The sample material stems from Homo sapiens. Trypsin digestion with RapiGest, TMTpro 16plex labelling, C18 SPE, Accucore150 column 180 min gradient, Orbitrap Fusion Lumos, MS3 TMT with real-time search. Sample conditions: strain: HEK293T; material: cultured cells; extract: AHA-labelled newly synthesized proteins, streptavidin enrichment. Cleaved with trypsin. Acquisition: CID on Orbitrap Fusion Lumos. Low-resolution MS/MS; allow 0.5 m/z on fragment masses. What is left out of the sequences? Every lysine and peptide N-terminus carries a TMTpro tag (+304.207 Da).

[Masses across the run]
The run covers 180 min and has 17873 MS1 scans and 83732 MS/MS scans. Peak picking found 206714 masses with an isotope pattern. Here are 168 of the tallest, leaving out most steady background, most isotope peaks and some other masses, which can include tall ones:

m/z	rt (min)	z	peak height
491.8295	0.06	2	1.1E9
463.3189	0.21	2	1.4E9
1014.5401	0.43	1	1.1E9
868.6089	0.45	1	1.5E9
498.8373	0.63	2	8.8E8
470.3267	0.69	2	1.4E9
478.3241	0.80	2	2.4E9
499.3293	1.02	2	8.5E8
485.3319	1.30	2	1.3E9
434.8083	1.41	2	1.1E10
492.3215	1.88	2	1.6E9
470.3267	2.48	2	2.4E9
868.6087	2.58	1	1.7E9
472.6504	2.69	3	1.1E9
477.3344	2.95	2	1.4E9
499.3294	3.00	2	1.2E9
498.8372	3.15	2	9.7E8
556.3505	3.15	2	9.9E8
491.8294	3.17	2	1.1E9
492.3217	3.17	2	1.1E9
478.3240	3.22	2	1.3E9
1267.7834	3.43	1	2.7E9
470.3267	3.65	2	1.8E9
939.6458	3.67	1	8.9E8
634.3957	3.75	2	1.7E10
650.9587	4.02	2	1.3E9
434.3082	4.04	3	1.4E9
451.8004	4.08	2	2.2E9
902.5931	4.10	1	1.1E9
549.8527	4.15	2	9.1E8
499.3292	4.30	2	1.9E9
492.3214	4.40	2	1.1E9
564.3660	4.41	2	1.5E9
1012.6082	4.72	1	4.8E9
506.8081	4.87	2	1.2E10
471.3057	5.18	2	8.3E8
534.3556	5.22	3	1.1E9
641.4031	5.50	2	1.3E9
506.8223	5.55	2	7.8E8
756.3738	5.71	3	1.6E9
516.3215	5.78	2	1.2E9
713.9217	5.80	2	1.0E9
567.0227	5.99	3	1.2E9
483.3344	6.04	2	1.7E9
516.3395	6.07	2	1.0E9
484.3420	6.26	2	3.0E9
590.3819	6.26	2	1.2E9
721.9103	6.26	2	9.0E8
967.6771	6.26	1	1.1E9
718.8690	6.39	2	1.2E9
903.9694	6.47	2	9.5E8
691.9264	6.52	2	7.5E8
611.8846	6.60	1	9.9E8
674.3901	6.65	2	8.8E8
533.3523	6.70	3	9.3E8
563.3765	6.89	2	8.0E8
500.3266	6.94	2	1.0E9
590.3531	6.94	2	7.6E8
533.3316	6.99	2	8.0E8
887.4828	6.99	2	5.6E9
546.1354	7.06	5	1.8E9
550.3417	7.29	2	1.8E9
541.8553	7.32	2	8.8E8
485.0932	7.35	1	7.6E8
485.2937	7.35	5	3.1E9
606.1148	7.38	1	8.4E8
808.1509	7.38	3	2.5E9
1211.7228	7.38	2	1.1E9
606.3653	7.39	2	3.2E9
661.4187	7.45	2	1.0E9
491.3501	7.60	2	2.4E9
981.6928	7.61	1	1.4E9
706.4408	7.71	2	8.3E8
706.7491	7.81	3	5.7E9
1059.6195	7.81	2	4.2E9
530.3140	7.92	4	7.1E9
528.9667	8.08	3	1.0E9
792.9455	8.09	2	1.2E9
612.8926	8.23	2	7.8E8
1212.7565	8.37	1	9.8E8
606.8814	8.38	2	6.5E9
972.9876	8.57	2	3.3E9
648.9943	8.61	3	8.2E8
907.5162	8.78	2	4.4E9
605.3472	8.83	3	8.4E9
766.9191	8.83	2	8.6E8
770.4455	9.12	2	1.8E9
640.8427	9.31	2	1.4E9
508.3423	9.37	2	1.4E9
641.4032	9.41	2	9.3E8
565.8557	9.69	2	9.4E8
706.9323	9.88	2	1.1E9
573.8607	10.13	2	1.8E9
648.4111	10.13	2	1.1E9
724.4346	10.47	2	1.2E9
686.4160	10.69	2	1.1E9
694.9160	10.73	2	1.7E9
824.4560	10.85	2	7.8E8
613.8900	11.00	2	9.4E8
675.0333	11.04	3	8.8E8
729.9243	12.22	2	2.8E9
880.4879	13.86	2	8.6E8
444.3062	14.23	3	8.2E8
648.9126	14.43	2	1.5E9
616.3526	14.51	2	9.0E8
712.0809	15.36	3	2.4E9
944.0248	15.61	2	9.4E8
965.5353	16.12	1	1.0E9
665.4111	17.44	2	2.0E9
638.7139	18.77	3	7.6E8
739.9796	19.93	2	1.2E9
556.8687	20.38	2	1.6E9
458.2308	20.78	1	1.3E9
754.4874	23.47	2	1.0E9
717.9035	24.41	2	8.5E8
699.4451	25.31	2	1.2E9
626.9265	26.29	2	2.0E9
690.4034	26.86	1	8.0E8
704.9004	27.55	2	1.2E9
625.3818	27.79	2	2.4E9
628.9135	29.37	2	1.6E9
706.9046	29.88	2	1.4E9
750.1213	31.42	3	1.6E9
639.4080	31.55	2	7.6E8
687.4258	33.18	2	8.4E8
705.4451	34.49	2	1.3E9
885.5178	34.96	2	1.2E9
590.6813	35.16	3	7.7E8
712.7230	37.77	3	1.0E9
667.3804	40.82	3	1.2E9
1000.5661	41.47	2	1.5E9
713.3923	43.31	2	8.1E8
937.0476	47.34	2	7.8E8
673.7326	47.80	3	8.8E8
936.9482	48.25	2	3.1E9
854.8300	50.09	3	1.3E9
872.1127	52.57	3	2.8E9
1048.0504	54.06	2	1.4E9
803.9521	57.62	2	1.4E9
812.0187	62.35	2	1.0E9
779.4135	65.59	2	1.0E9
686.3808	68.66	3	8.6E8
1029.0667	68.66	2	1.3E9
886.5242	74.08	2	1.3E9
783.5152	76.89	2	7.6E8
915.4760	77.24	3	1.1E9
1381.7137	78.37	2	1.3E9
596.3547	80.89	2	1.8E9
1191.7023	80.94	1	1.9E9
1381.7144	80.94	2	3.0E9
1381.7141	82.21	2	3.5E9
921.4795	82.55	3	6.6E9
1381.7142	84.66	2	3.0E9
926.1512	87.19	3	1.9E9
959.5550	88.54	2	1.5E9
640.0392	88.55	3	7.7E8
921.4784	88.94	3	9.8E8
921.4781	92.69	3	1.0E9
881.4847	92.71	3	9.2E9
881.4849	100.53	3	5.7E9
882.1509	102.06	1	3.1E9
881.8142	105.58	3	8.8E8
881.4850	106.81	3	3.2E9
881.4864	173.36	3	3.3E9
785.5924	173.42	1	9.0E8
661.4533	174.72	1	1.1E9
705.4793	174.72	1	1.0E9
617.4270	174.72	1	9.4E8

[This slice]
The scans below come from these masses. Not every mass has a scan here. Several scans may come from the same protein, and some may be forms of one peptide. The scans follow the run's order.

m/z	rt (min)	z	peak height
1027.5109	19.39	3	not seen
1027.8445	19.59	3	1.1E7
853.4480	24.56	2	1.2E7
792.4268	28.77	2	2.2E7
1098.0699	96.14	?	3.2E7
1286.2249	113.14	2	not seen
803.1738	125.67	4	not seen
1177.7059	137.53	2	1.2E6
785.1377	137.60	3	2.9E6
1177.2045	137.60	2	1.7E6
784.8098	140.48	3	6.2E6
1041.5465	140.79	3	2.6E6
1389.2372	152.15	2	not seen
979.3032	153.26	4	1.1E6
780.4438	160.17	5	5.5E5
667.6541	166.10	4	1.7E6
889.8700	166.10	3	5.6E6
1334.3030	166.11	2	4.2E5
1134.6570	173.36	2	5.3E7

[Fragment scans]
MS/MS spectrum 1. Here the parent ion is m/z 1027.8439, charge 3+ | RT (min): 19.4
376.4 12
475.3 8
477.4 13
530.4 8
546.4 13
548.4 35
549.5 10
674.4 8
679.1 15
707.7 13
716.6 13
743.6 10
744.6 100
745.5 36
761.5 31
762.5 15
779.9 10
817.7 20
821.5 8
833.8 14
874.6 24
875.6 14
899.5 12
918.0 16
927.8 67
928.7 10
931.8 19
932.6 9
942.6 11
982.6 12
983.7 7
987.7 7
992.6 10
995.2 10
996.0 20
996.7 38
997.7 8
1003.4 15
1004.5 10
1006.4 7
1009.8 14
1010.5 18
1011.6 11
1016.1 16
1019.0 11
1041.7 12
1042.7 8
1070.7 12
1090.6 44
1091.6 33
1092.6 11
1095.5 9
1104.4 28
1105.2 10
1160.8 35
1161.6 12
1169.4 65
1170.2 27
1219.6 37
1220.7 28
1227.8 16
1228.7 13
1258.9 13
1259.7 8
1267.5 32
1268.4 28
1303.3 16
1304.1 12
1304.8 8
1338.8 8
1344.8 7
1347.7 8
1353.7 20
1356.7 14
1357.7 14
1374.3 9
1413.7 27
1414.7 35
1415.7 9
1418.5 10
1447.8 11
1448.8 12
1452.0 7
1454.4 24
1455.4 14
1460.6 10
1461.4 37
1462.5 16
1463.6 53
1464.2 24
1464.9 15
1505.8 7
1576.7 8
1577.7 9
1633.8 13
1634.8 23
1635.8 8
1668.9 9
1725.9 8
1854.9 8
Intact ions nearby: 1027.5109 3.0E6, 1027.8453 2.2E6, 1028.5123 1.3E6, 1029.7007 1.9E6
Peptide: none found

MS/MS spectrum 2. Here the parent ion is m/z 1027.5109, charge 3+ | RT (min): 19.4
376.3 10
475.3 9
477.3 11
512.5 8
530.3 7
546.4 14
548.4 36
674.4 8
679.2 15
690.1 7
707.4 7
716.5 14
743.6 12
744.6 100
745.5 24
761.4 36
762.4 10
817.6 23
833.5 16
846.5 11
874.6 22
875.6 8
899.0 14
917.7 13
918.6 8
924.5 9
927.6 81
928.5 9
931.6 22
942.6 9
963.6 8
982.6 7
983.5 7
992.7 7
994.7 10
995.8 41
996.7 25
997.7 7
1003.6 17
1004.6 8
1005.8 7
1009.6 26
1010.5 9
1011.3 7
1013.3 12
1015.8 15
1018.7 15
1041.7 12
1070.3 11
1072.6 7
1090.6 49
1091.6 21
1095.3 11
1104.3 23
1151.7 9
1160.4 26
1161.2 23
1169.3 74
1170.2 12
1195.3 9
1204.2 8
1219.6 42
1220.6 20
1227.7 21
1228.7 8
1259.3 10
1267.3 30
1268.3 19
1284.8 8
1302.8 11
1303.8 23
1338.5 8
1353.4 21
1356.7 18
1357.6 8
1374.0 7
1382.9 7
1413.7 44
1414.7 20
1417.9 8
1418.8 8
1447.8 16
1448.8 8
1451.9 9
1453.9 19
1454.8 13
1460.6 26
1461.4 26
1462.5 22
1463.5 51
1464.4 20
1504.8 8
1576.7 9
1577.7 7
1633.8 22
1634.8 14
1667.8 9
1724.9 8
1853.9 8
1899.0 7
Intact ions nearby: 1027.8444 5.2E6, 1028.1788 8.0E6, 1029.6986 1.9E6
Peptide: ATAPVPTVGEGYGYGHESELSQASAAAR
How sure: 99%
Source protein: RNA-binding protein 4 (RBM4, Q9BWF3)
Ion assignments: y5 (475.3); y6 (546.4); y7 (674.4); y8 (761.4); y9 (874.6); y10 (1003.6); y11 (1090.6); y12 (1219.6); y13 (1356.7); y14 (1413.7); y14++ (707.4); y15 (1576.7); y16 (1633.8); y16++ (817.6); y17++ (899.0); y18 (1853.9); y18++ (927.6); y21++ (1070.3); y23++ (1169.3); y25++ (1267.3); y26++ (1302.8); y27++ (1353.4); b1 (376.3); b2 (477.3); b3 (548.4); b5 (744.6); b7 (942.6); b8 (1041.7); b10 (1227.7); b11 (1284.8); b12 (1447.8); b13 (1504.8); b14 (1667.8); b15 (1724.9); b16++ (931.6); b17++ (995.8); b19++ (1104.3); b21++ (1204.2); b23++ (1303.8); b25++ (1382.9); b27++ (1453.9); y11-H2O (1072.6); b3-H2O (530.3); b7-H2O (924.5); b19-H2O++ (1095.3); b20-H2O++ (1151.7); b21-H2O++ (1195.3); b22-H2O++ (1259.3); a5 (716.5); b5 isotope (745.5); y8 isotope (762.4); y9 isotope (875.6); y10 isotope (1004.6); y11 isotope (1091.6); y12 isotope (1220.6); b10 isotope (1228.7); y13 isotope (1357.6); y14 isotope (1414.7); b12 isotope (1448.8); y15 isotope (1577.7); y16 isotope (1634.8)

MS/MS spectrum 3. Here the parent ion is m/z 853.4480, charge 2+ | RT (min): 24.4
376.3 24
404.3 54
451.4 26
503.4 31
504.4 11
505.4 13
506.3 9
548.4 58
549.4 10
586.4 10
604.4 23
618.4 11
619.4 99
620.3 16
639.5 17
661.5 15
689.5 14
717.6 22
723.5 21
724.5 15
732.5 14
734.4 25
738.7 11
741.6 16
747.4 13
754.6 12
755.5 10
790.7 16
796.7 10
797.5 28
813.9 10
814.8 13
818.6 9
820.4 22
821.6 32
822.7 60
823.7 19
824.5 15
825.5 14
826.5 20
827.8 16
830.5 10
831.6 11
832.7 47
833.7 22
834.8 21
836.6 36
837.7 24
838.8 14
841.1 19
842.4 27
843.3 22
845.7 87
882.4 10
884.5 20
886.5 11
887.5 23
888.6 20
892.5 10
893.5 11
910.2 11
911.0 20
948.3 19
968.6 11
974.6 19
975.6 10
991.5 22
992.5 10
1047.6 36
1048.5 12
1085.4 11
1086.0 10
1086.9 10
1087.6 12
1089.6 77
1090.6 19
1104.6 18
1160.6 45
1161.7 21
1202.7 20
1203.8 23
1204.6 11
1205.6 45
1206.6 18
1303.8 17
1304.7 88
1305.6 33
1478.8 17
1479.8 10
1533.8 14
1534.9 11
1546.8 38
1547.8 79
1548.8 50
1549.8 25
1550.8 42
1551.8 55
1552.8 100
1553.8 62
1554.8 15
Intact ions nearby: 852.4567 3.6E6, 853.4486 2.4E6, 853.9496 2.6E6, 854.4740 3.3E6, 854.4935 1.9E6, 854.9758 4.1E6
Peptide: unassigned

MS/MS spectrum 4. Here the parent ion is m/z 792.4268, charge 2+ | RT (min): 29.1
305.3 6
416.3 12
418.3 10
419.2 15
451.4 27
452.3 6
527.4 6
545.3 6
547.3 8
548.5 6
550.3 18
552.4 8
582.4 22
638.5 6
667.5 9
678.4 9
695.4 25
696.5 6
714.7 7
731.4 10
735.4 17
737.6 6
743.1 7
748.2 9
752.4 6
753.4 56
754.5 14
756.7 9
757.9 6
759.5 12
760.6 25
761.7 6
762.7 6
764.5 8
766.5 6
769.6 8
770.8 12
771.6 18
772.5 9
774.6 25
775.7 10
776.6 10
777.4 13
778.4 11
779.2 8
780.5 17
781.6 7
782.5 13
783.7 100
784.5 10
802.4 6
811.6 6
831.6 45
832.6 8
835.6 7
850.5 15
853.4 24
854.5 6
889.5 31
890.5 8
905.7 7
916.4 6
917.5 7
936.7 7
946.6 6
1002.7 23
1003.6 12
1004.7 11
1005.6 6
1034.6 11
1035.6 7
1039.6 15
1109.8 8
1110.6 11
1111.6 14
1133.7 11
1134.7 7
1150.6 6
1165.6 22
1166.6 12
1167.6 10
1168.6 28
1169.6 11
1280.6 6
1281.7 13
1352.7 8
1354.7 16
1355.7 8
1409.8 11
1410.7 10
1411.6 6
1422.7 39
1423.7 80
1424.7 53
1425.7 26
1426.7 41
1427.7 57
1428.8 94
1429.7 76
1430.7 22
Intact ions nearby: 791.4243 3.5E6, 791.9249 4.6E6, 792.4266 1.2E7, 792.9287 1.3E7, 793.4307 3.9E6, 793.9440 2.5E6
Peptide: NYISAWELQR
How sure: 99%
Source protein: WD repeat-containing protein 18 (WDR18, Q9BV38)
Ion assignments: y3 (416.3); y4 (545.3); y5 (731.4); y6 (802.4); y7 (889.5); y8 (1002.7); y9 (1165.6); b1 (419.2); b2 (582.4); b3 (695.4); b4 (782.5); b5 (853.4); b6 (1039.6); b7 (1168.6); b8 (1281.7); b9 (1409.8); y4-H2O (527.4); b3-NH3 (678.4); b4-H2O (764.5); b5-H2O (835.6); b7-H2O (1150.6); a3 (667.5); p-H2O++ (783.7); b3 isotope (696.5); b5 isotope (854.5); y7 isotope (890.5); y8 isotope (1003.6); y9 isotope (1166.6); b7 isotope (1169.6); b9 isotope (1410.7)

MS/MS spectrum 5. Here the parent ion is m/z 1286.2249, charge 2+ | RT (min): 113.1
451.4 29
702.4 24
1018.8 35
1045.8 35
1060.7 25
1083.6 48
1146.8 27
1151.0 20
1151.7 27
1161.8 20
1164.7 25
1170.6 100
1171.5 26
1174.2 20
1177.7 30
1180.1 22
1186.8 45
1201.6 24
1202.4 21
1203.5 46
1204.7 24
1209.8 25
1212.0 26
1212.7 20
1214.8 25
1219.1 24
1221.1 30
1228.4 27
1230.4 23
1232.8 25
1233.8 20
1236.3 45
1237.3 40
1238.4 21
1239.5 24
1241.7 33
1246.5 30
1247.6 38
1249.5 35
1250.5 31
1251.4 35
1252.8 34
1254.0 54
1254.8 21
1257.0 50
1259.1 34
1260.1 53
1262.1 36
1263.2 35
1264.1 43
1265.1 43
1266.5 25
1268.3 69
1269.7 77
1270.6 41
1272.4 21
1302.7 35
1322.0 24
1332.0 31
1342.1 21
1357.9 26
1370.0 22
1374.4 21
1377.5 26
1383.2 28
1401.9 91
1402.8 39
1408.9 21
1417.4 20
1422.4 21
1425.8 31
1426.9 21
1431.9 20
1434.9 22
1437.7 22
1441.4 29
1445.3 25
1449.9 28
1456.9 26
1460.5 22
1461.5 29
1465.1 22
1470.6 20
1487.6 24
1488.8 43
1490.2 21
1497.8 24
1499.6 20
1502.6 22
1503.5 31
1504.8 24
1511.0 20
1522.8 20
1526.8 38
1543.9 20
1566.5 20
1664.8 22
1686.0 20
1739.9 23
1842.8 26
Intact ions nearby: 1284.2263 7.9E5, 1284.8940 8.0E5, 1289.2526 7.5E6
Peptide: VLGQLTETGVVSPEQFMK
How sure: 99%
Source protein: Glucosamine 6-phosphate N-acetyltransferase (GNPNAT1, Q96EK6)
Ion assignments: y1 (451.4); y6 (1083.6); y7 (1170.6); y8 (1269.7); y10 (1425.8); y11 (1526.8); b4 (702.4); b7 (1045.8); b8 (1146.8); b9 (1203.5); b10 (1302.7); b11 (1401.9); b12 (1488.8); y13-NH3 (1739.9); y7 isotope (1171.5); b9 isotope (1204.7); y8 isotope (1270.6); b11 isotope (1402.8); y10 isotope (1426.9)

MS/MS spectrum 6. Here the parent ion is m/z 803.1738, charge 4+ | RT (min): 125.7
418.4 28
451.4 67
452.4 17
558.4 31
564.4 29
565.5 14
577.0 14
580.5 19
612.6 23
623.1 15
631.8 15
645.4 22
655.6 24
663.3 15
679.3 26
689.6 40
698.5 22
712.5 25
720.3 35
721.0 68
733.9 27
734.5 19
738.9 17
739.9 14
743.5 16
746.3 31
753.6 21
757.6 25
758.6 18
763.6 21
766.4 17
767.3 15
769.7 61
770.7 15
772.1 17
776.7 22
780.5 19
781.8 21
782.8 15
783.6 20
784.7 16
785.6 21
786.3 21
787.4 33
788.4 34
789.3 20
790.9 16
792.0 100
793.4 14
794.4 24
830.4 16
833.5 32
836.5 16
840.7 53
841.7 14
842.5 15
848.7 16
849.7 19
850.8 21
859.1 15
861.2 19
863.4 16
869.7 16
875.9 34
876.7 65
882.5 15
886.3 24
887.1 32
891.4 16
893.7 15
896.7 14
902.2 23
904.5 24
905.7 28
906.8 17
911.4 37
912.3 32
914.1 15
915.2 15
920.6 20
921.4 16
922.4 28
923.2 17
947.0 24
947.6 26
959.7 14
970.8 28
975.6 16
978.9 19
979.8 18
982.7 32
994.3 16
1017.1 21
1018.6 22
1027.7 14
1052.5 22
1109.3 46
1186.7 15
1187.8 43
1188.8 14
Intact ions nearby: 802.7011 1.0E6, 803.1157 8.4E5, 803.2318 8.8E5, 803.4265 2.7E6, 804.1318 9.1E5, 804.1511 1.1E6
Peptide: HLLPTSGAAATAAAAAAAAAAVTAASTSYYGR
How sure: 99%
Source protein: RNA-binding protein 4 (RBM4, Q9BWF3)
Ion assignments: y4 (558.4); y5 (645.4); y6 (746.3); y7 (833.5); y8 (904.5); y9 (975.6); y22++ (994.3); b10++ (612.6); b14++ (769.7); b16++ (840.7); b17++ (875.9); b18++ (911.4); b20++ (982.7)

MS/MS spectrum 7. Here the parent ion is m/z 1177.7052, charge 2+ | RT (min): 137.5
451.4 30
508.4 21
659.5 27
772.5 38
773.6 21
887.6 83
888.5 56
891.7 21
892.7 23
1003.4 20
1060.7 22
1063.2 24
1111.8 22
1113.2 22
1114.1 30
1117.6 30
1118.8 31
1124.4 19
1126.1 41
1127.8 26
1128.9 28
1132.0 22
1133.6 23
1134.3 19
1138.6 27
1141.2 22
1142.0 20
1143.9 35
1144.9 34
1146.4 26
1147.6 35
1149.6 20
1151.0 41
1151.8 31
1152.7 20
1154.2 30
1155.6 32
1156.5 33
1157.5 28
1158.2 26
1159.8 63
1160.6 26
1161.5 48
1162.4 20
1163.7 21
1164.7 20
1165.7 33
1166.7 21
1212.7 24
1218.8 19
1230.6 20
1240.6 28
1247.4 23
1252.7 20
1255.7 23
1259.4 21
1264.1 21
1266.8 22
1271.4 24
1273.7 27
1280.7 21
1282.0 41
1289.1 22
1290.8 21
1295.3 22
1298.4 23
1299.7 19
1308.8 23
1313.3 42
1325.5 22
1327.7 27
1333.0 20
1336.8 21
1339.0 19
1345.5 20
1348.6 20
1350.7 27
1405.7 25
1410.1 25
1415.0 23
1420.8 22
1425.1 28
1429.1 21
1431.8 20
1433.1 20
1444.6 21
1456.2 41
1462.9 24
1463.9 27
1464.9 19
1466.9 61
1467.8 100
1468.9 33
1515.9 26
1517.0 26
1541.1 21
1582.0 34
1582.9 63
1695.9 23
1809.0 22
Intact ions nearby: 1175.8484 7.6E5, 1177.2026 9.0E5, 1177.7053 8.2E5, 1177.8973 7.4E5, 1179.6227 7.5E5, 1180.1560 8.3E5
Peptide: GLALLN[Deamidated]GEYLLAAQLGK via the M+1 peak
How sure: 45%
Source protein: WD repeat-containing protein 18 (WDR18, Q9BV38), if the peptide is right
Ion assignments: y1 (451.4); y2 (508.4); y6 (891.7); y8 (1117.6); y9 (1280.7); y11 (1466.9); y12 (1582.0); b4 (659.5); b5 (772.5); b6 (887.6); b11 (1462.9); b12-H2O (1515.9); b5 isotope (773.6); b6 isotope (888.5); b11 isotope (1463.9); b12-H2O isotope (1517.0)

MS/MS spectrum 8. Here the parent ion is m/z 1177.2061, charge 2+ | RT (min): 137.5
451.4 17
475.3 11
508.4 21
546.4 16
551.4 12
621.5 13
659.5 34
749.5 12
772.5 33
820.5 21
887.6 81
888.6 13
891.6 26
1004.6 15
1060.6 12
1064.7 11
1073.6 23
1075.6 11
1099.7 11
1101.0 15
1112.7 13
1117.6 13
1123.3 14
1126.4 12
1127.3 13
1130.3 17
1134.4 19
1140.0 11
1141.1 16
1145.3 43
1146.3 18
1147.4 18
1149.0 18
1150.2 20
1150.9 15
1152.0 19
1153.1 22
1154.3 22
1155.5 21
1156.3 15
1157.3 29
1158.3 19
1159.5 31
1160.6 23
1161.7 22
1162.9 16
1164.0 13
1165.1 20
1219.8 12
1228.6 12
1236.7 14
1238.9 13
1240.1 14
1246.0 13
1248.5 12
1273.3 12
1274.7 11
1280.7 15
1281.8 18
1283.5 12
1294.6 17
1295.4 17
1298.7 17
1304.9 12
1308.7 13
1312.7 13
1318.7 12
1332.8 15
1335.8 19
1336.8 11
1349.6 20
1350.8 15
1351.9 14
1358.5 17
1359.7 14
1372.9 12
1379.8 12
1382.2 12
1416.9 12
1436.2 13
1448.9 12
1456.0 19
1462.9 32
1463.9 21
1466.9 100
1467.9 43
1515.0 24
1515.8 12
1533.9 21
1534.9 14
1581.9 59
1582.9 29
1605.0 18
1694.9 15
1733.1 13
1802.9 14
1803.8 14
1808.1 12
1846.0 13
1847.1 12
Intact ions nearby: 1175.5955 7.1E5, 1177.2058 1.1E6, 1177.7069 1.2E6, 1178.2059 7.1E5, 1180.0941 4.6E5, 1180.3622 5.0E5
Peptide: GLALLN[Deamidated]GEYLLAAQLGK
How sure: 99%
Source protein: WD repeat-containing protein 18 (WDR18, Q9BV38)
Ion assignments: y1 (451.4); y2 (508.4); y3 (621.5); y4 (749.5); y5 (820.5); y6 (891.6); y7 (1004.6); y8 (1117.6); y9 (1280.7); y11 (1466.9); y12 (1581.9); y13 (1694.9); y14 (1808.1); b2 (475.3); b3 (546.4); b4 (659.5); b5 (772.5); b6 (887.6); b8 (1073.6); b9 (1236.7); b11 (1462.9); b12 (1533.9); b13 (1605.0); b14 (1733.1); y11-H2O (1448.9); b6 isotope (888.6); b11 isotope (1463.9); y11 isotope (1467.9); b12 isotope (1534.9); y12 isotope (1582.9)

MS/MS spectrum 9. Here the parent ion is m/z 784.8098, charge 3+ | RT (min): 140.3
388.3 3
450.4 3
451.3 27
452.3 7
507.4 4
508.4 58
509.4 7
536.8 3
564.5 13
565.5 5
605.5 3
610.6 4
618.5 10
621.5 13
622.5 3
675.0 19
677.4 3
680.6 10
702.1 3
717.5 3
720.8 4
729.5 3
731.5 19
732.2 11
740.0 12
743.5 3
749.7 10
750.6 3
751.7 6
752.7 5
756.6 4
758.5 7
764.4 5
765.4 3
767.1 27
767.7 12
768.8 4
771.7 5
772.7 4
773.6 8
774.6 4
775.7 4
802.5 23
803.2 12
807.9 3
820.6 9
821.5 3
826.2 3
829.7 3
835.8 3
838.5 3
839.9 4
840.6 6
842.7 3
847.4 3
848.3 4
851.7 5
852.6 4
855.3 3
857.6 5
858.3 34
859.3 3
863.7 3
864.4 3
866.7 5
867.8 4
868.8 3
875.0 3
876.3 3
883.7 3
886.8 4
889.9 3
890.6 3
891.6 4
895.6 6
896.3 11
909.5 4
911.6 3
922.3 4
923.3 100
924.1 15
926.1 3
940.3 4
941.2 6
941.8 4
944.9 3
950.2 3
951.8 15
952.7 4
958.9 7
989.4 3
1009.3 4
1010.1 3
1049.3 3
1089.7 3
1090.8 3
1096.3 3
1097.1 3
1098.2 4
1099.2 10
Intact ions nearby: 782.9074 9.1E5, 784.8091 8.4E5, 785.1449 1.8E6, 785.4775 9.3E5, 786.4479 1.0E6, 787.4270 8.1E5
Against scan 8, the neutral mass is about 0.99 Da lighter. Shared peaks include scan 8's y1, y2, y3, y4, y5 and y6.
Peptide: GLALLNGEYLLAAQLGK
How sure: 99%
Source protein: WD repeat-containing protein 18 (WDR18, Q9BV38)
Ion assignments: y1 (451.3); y2 (508.4); y3 (621.5); y4 (749.7); y5 (820.6); y6 (891.6); b9++ (618.5); b10++ (675.0); b12++ (767.1); b15++ (923.3); b16++ (951.8); b11++ or y4-H2O (731.5); b13++ or y5-H2O (802.5); y1 isotope (452.3); y2 isotope (509.4); y3 isotope (622.5); y4 isotope (750.6); y5 isotope (821.5)

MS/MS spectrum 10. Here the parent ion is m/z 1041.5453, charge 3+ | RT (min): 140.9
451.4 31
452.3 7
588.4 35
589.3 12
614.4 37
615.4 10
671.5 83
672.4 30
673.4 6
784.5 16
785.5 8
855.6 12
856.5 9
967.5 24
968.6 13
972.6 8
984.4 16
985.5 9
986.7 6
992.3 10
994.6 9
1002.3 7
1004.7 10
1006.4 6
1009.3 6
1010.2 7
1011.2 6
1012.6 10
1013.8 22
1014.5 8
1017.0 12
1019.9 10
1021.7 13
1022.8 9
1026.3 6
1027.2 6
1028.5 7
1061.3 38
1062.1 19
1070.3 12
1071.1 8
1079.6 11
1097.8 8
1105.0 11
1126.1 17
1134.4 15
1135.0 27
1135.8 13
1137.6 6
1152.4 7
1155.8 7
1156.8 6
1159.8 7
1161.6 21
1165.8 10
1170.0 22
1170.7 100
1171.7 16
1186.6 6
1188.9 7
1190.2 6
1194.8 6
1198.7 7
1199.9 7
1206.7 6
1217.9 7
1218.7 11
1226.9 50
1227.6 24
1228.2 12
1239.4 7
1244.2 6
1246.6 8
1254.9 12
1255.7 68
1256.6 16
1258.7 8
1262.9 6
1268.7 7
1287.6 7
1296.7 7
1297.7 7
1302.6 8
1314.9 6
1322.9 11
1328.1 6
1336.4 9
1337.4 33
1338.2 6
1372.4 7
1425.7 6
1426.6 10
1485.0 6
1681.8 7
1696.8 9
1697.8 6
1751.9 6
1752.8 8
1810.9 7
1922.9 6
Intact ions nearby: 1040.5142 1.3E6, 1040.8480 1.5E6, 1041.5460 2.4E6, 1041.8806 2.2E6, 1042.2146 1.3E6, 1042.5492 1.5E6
Peptide: GPEPGPQPTMEGDVLDTLEALGYK
How sure: 99%
Source protein: Protein FAM98B (FAM98B, Q52LJ0)
Ion assignments: y1 (451.4); y2 (614.4); y3 (671.5); y4 (784.5); y5 (855.6); y6 (984.4); y8 (1198.7); b3 (588.4); b7 (967.5); b10 (1296.7); b11 (1425.7); b14 (1696.8); b17++ (1013.8); b18++ (1070.3); b19++ (1135.0); b20++ (1170.0); b21++ (1226.9); y7-H2O (1079.6); b17-H2O++ (1004.7); b18-H2O++ (1061.3); y1 isotope (452.3); b3 isotope (589.3); y2 isotope (615.4); y3 isotope (672.4); y4 isotope (785.5); b7 isotope (968.6); y6 isotope (985.5); b10 isotope (1297.7); b14 isotope (1697.8)

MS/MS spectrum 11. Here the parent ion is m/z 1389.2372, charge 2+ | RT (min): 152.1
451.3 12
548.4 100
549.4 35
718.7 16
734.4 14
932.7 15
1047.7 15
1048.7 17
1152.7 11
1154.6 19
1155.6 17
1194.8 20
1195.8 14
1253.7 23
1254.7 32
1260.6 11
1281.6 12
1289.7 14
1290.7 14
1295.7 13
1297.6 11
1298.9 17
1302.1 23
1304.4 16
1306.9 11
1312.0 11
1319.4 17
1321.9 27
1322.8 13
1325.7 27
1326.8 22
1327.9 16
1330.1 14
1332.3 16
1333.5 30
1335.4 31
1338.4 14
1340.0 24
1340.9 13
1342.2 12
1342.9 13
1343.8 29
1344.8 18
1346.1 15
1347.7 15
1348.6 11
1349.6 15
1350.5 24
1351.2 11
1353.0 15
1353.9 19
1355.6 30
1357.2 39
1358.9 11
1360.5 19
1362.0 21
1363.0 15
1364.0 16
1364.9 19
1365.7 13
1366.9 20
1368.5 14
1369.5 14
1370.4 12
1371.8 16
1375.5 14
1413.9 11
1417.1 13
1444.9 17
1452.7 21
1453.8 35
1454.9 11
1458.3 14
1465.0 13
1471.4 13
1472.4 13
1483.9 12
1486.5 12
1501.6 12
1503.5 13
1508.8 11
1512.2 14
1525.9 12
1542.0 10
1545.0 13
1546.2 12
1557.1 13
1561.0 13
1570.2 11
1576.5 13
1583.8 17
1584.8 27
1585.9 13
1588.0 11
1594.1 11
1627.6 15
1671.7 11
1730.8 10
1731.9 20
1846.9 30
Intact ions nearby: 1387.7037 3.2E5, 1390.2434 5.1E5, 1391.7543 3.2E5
Peptide: NSEVYQEVQAMFDTLGIPK
How sure: 90%
Source protein: Protein FAM98B (FAM98B, Q52LJ0)
Ion assignments: y1 (451.3); y2 (548.4); y6 (932.7); y7 (1047.7); y8 (1194.8); y9 (1325.7); b4 (734.4); b7 (1154.6); b8 (1253.7); b10 (1452.7); b11 (1583.8); b12 (1730.8); y2 isotope (549.4); b7 isotope (1155.6); y8 isotope (1195.8); y9 isotope (1326.8)

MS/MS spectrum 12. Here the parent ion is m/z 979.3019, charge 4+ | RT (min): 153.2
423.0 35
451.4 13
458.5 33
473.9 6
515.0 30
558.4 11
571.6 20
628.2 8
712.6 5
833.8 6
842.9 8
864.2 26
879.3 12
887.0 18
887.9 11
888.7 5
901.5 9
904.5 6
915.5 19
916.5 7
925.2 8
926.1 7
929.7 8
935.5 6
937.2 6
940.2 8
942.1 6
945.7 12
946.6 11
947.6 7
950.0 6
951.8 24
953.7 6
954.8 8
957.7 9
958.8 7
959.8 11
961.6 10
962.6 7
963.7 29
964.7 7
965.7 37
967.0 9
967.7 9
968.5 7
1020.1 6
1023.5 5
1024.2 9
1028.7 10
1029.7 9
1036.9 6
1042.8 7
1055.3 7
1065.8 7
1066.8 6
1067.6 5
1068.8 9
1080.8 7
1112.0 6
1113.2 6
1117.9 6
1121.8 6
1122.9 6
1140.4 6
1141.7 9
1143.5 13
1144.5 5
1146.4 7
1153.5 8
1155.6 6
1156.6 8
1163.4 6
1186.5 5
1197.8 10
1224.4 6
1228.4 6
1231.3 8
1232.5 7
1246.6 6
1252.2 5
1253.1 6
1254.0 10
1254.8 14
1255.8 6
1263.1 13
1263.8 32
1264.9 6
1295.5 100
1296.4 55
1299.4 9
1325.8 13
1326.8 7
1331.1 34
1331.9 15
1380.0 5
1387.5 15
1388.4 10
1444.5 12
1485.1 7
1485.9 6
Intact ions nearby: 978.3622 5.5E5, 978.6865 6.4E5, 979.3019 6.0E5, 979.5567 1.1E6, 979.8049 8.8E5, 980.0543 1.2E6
Peptide: GPVTNAAILLAPVSM[Oxidation]LSSDFRPSLPLPHFNK
How sure: 99%
Source protein: WD repeat-containing protein 18 (WDR18, Q9BV38)
Ion assignments: y1 (451.4); y7 (1156.6); y20++ (1295.5); y20+++ (864.2); y21++ (1331.1); y22++ (1387.5); b3 (558.4); b6++ (423.0); b7 (915.5); b7++ (458.5); b8 (1028.7); b8++ (515.0); b9 (1141.7); b9++ (571.6); b10 (1254.8); b11 (1325.8); b21++ (1231.3); b24++ (1380.0); b26++ (1485.1); y17++ or b20++ (1153.5); b7 isotope (916.5); b10 isotope (1255.8); b11 isotope (1326.8)

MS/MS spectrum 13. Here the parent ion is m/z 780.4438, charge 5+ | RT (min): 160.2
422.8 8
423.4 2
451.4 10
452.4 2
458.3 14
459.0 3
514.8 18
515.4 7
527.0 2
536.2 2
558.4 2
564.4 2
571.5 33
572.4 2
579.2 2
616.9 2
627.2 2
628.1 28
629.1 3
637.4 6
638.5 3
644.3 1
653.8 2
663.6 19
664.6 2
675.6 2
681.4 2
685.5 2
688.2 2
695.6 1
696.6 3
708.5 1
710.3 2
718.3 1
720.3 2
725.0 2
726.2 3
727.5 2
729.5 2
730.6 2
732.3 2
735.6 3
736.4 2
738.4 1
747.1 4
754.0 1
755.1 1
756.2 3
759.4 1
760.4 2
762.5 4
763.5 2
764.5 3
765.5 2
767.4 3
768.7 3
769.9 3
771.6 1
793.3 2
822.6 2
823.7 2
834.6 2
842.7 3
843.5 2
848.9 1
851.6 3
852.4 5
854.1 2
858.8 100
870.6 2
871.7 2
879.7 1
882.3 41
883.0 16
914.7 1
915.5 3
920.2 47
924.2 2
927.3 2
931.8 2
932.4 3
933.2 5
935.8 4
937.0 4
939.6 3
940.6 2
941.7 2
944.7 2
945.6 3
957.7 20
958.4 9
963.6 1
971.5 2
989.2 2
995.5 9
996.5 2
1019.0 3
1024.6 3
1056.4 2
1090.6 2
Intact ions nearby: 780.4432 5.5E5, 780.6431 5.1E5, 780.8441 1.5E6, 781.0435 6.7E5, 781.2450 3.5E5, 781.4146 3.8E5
Against scan 12, the neutral mass is about 16.00 Da lighter. Recurring here: scan 12's b6++, b7, b7++, b8++, b9++ and y1. Shifted by that mass, divided by the ion's charge: scan 12's y20+++ to 858.8.
Peptide: GPVTNAAILLAPVSMLSSDFRPSLPLPHFNK
How sure: 95%
Source protein: WD repeat-containing protein 18 (WDR18, Q9BV38)
Ion assignments: y1 (451.4); y20+++ (858.8); y21+++ (882.3); y22+++ (920.2); y23+++ (957.7); y24+++ (995.5); b6++ (422.8); b7 (915.5); b7++ (458.3); b8++ (514.8); b9++ (571.5); b10++ (628.1); b11++ (663.6); y1 isotope (452.4)

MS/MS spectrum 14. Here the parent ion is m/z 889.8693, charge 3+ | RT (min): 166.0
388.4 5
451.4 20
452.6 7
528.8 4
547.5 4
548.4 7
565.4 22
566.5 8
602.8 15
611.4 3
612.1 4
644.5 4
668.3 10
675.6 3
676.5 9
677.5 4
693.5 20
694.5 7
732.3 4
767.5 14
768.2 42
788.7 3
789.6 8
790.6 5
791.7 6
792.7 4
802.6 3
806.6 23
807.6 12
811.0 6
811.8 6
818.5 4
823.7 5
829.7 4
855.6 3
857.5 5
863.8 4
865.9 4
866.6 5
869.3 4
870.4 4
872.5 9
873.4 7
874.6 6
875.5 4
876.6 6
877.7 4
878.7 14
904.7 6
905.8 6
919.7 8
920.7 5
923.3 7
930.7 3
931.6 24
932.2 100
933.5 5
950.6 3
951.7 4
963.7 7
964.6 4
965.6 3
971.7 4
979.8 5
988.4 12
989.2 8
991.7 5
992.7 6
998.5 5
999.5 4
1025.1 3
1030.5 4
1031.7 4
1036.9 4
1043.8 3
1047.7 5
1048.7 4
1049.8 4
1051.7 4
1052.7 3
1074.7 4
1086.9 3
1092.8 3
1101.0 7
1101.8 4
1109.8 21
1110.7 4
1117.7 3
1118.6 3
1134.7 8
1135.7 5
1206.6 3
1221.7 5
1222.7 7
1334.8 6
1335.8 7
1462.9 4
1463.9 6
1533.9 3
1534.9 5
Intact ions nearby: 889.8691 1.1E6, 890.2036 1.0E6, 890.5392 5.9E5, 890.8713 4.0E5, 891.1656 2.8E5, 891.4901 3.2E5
Peptide: LLLFLSTELQASQILQNK
How sure: 99%
Source protein: Protein FAM98B (FAM98B, Q52LJ0)
Ion assignments: y1 (451.4); y2 (565.4); y3 (693.5); y4 (806.6); y5 (919.7); y6 (1047.7); y7 (1134.7); b3 (644.5); b4 (791.7); b5 (904.7); b6 (991.7); b7 (1092.8); b8 (1221.7); b9 (1334.8); b9++ (668.3); b10 (1462.9); b11 (1533.9); b11++ (767.5); b14++ (931.6); b15++ (988.4); y2-NH3 (548.4); y3-NH3 (676.5); y4-NH3 (789.6); y1 isotope (452.6); y2 isotope (566.5); y3-NH3 isotope (677.5); y3 isotope (694.5); y4-NH3 isotope (790.6); b4 isotope (792.7); y4 isotope (807.6); y5 isotope (920.7); y6 isotope (1048.7); y7 isotope (1135.7)

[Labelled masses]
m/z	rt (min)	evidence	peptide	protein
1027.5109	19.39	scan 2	ATAPVPTVGEGYGYGHESELSQASAAAR	RBM4
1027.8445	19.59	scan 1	unlabelled	-
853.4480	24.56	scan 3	unlabelled	-
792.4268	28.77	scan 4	NYISAWELQR	WDR18
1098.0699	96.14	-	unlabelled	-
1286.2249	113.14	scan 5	VLGQLTETGVVSPEQFMK	GNPNAT1
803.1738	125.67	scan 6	HLLPTSGAAATAAAAAAAAAAVTAASTSYYGR	RBM4
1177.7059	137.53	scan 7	GLALLN[Deamidated]GEYLLAAQLGK via the M+1 peak (only a guess)	WDR18, if the peptide is right
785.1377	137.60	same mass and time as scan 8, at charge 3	GLALLN[Deamidated]GEYLLAAQLGK	WDR18
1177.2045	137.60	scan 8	GLALLN[Deamidated]GEYLLAAQLGK	WDR18
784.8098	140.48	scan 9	GLALLNGEYLLAAQLGK	WDR18
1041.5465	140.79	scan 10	GPEPGPQPTMEGDVLDTLEALGYK	FAM98B
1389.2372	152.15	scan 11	NSEVYQEVQAMFDTLGIPK	FAM98B
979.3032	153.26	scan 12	GPVTNAAILLAPVSM[Oxidation]LSSDFRPSLPLPHFNK	WDR18
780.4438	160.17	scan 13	GPVTNAAILLAPVSMLSSDFRPSLPLPHFNK	WDR18
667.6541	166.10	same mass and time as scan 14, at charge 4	LLLFLSTELQASQILQNK	FAM98B
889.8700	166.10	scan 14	LLLFLSTELQASQILQNK	FAM98B
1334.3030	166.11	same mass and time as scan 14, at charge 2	LLLFLSTELQASQILQNK	FAM98B
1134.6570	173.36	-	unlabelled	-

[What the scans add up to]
- Scans 2 and 6: 2 peptides of RNA-binding protein 4 (RBM4, Q9BWF3). These scans cover residues 275-306 and 314-341 of its 364 residues.
- Scans 4, 8, 9, 12 and 13: 3 peptides of WD repeat-containing protein 18 (WDR18, Q9BV38). These scans cover residues 43-69 and 311-341 of its 432 residues. Scan 7 may belong here too.
- Scans 10, 11 and 14: 3 peptides of Protein FAM98B (FAM98B, Q52LJ0). These scans cover residues 3-26, 116-133 and 143-161 of its 433 residues.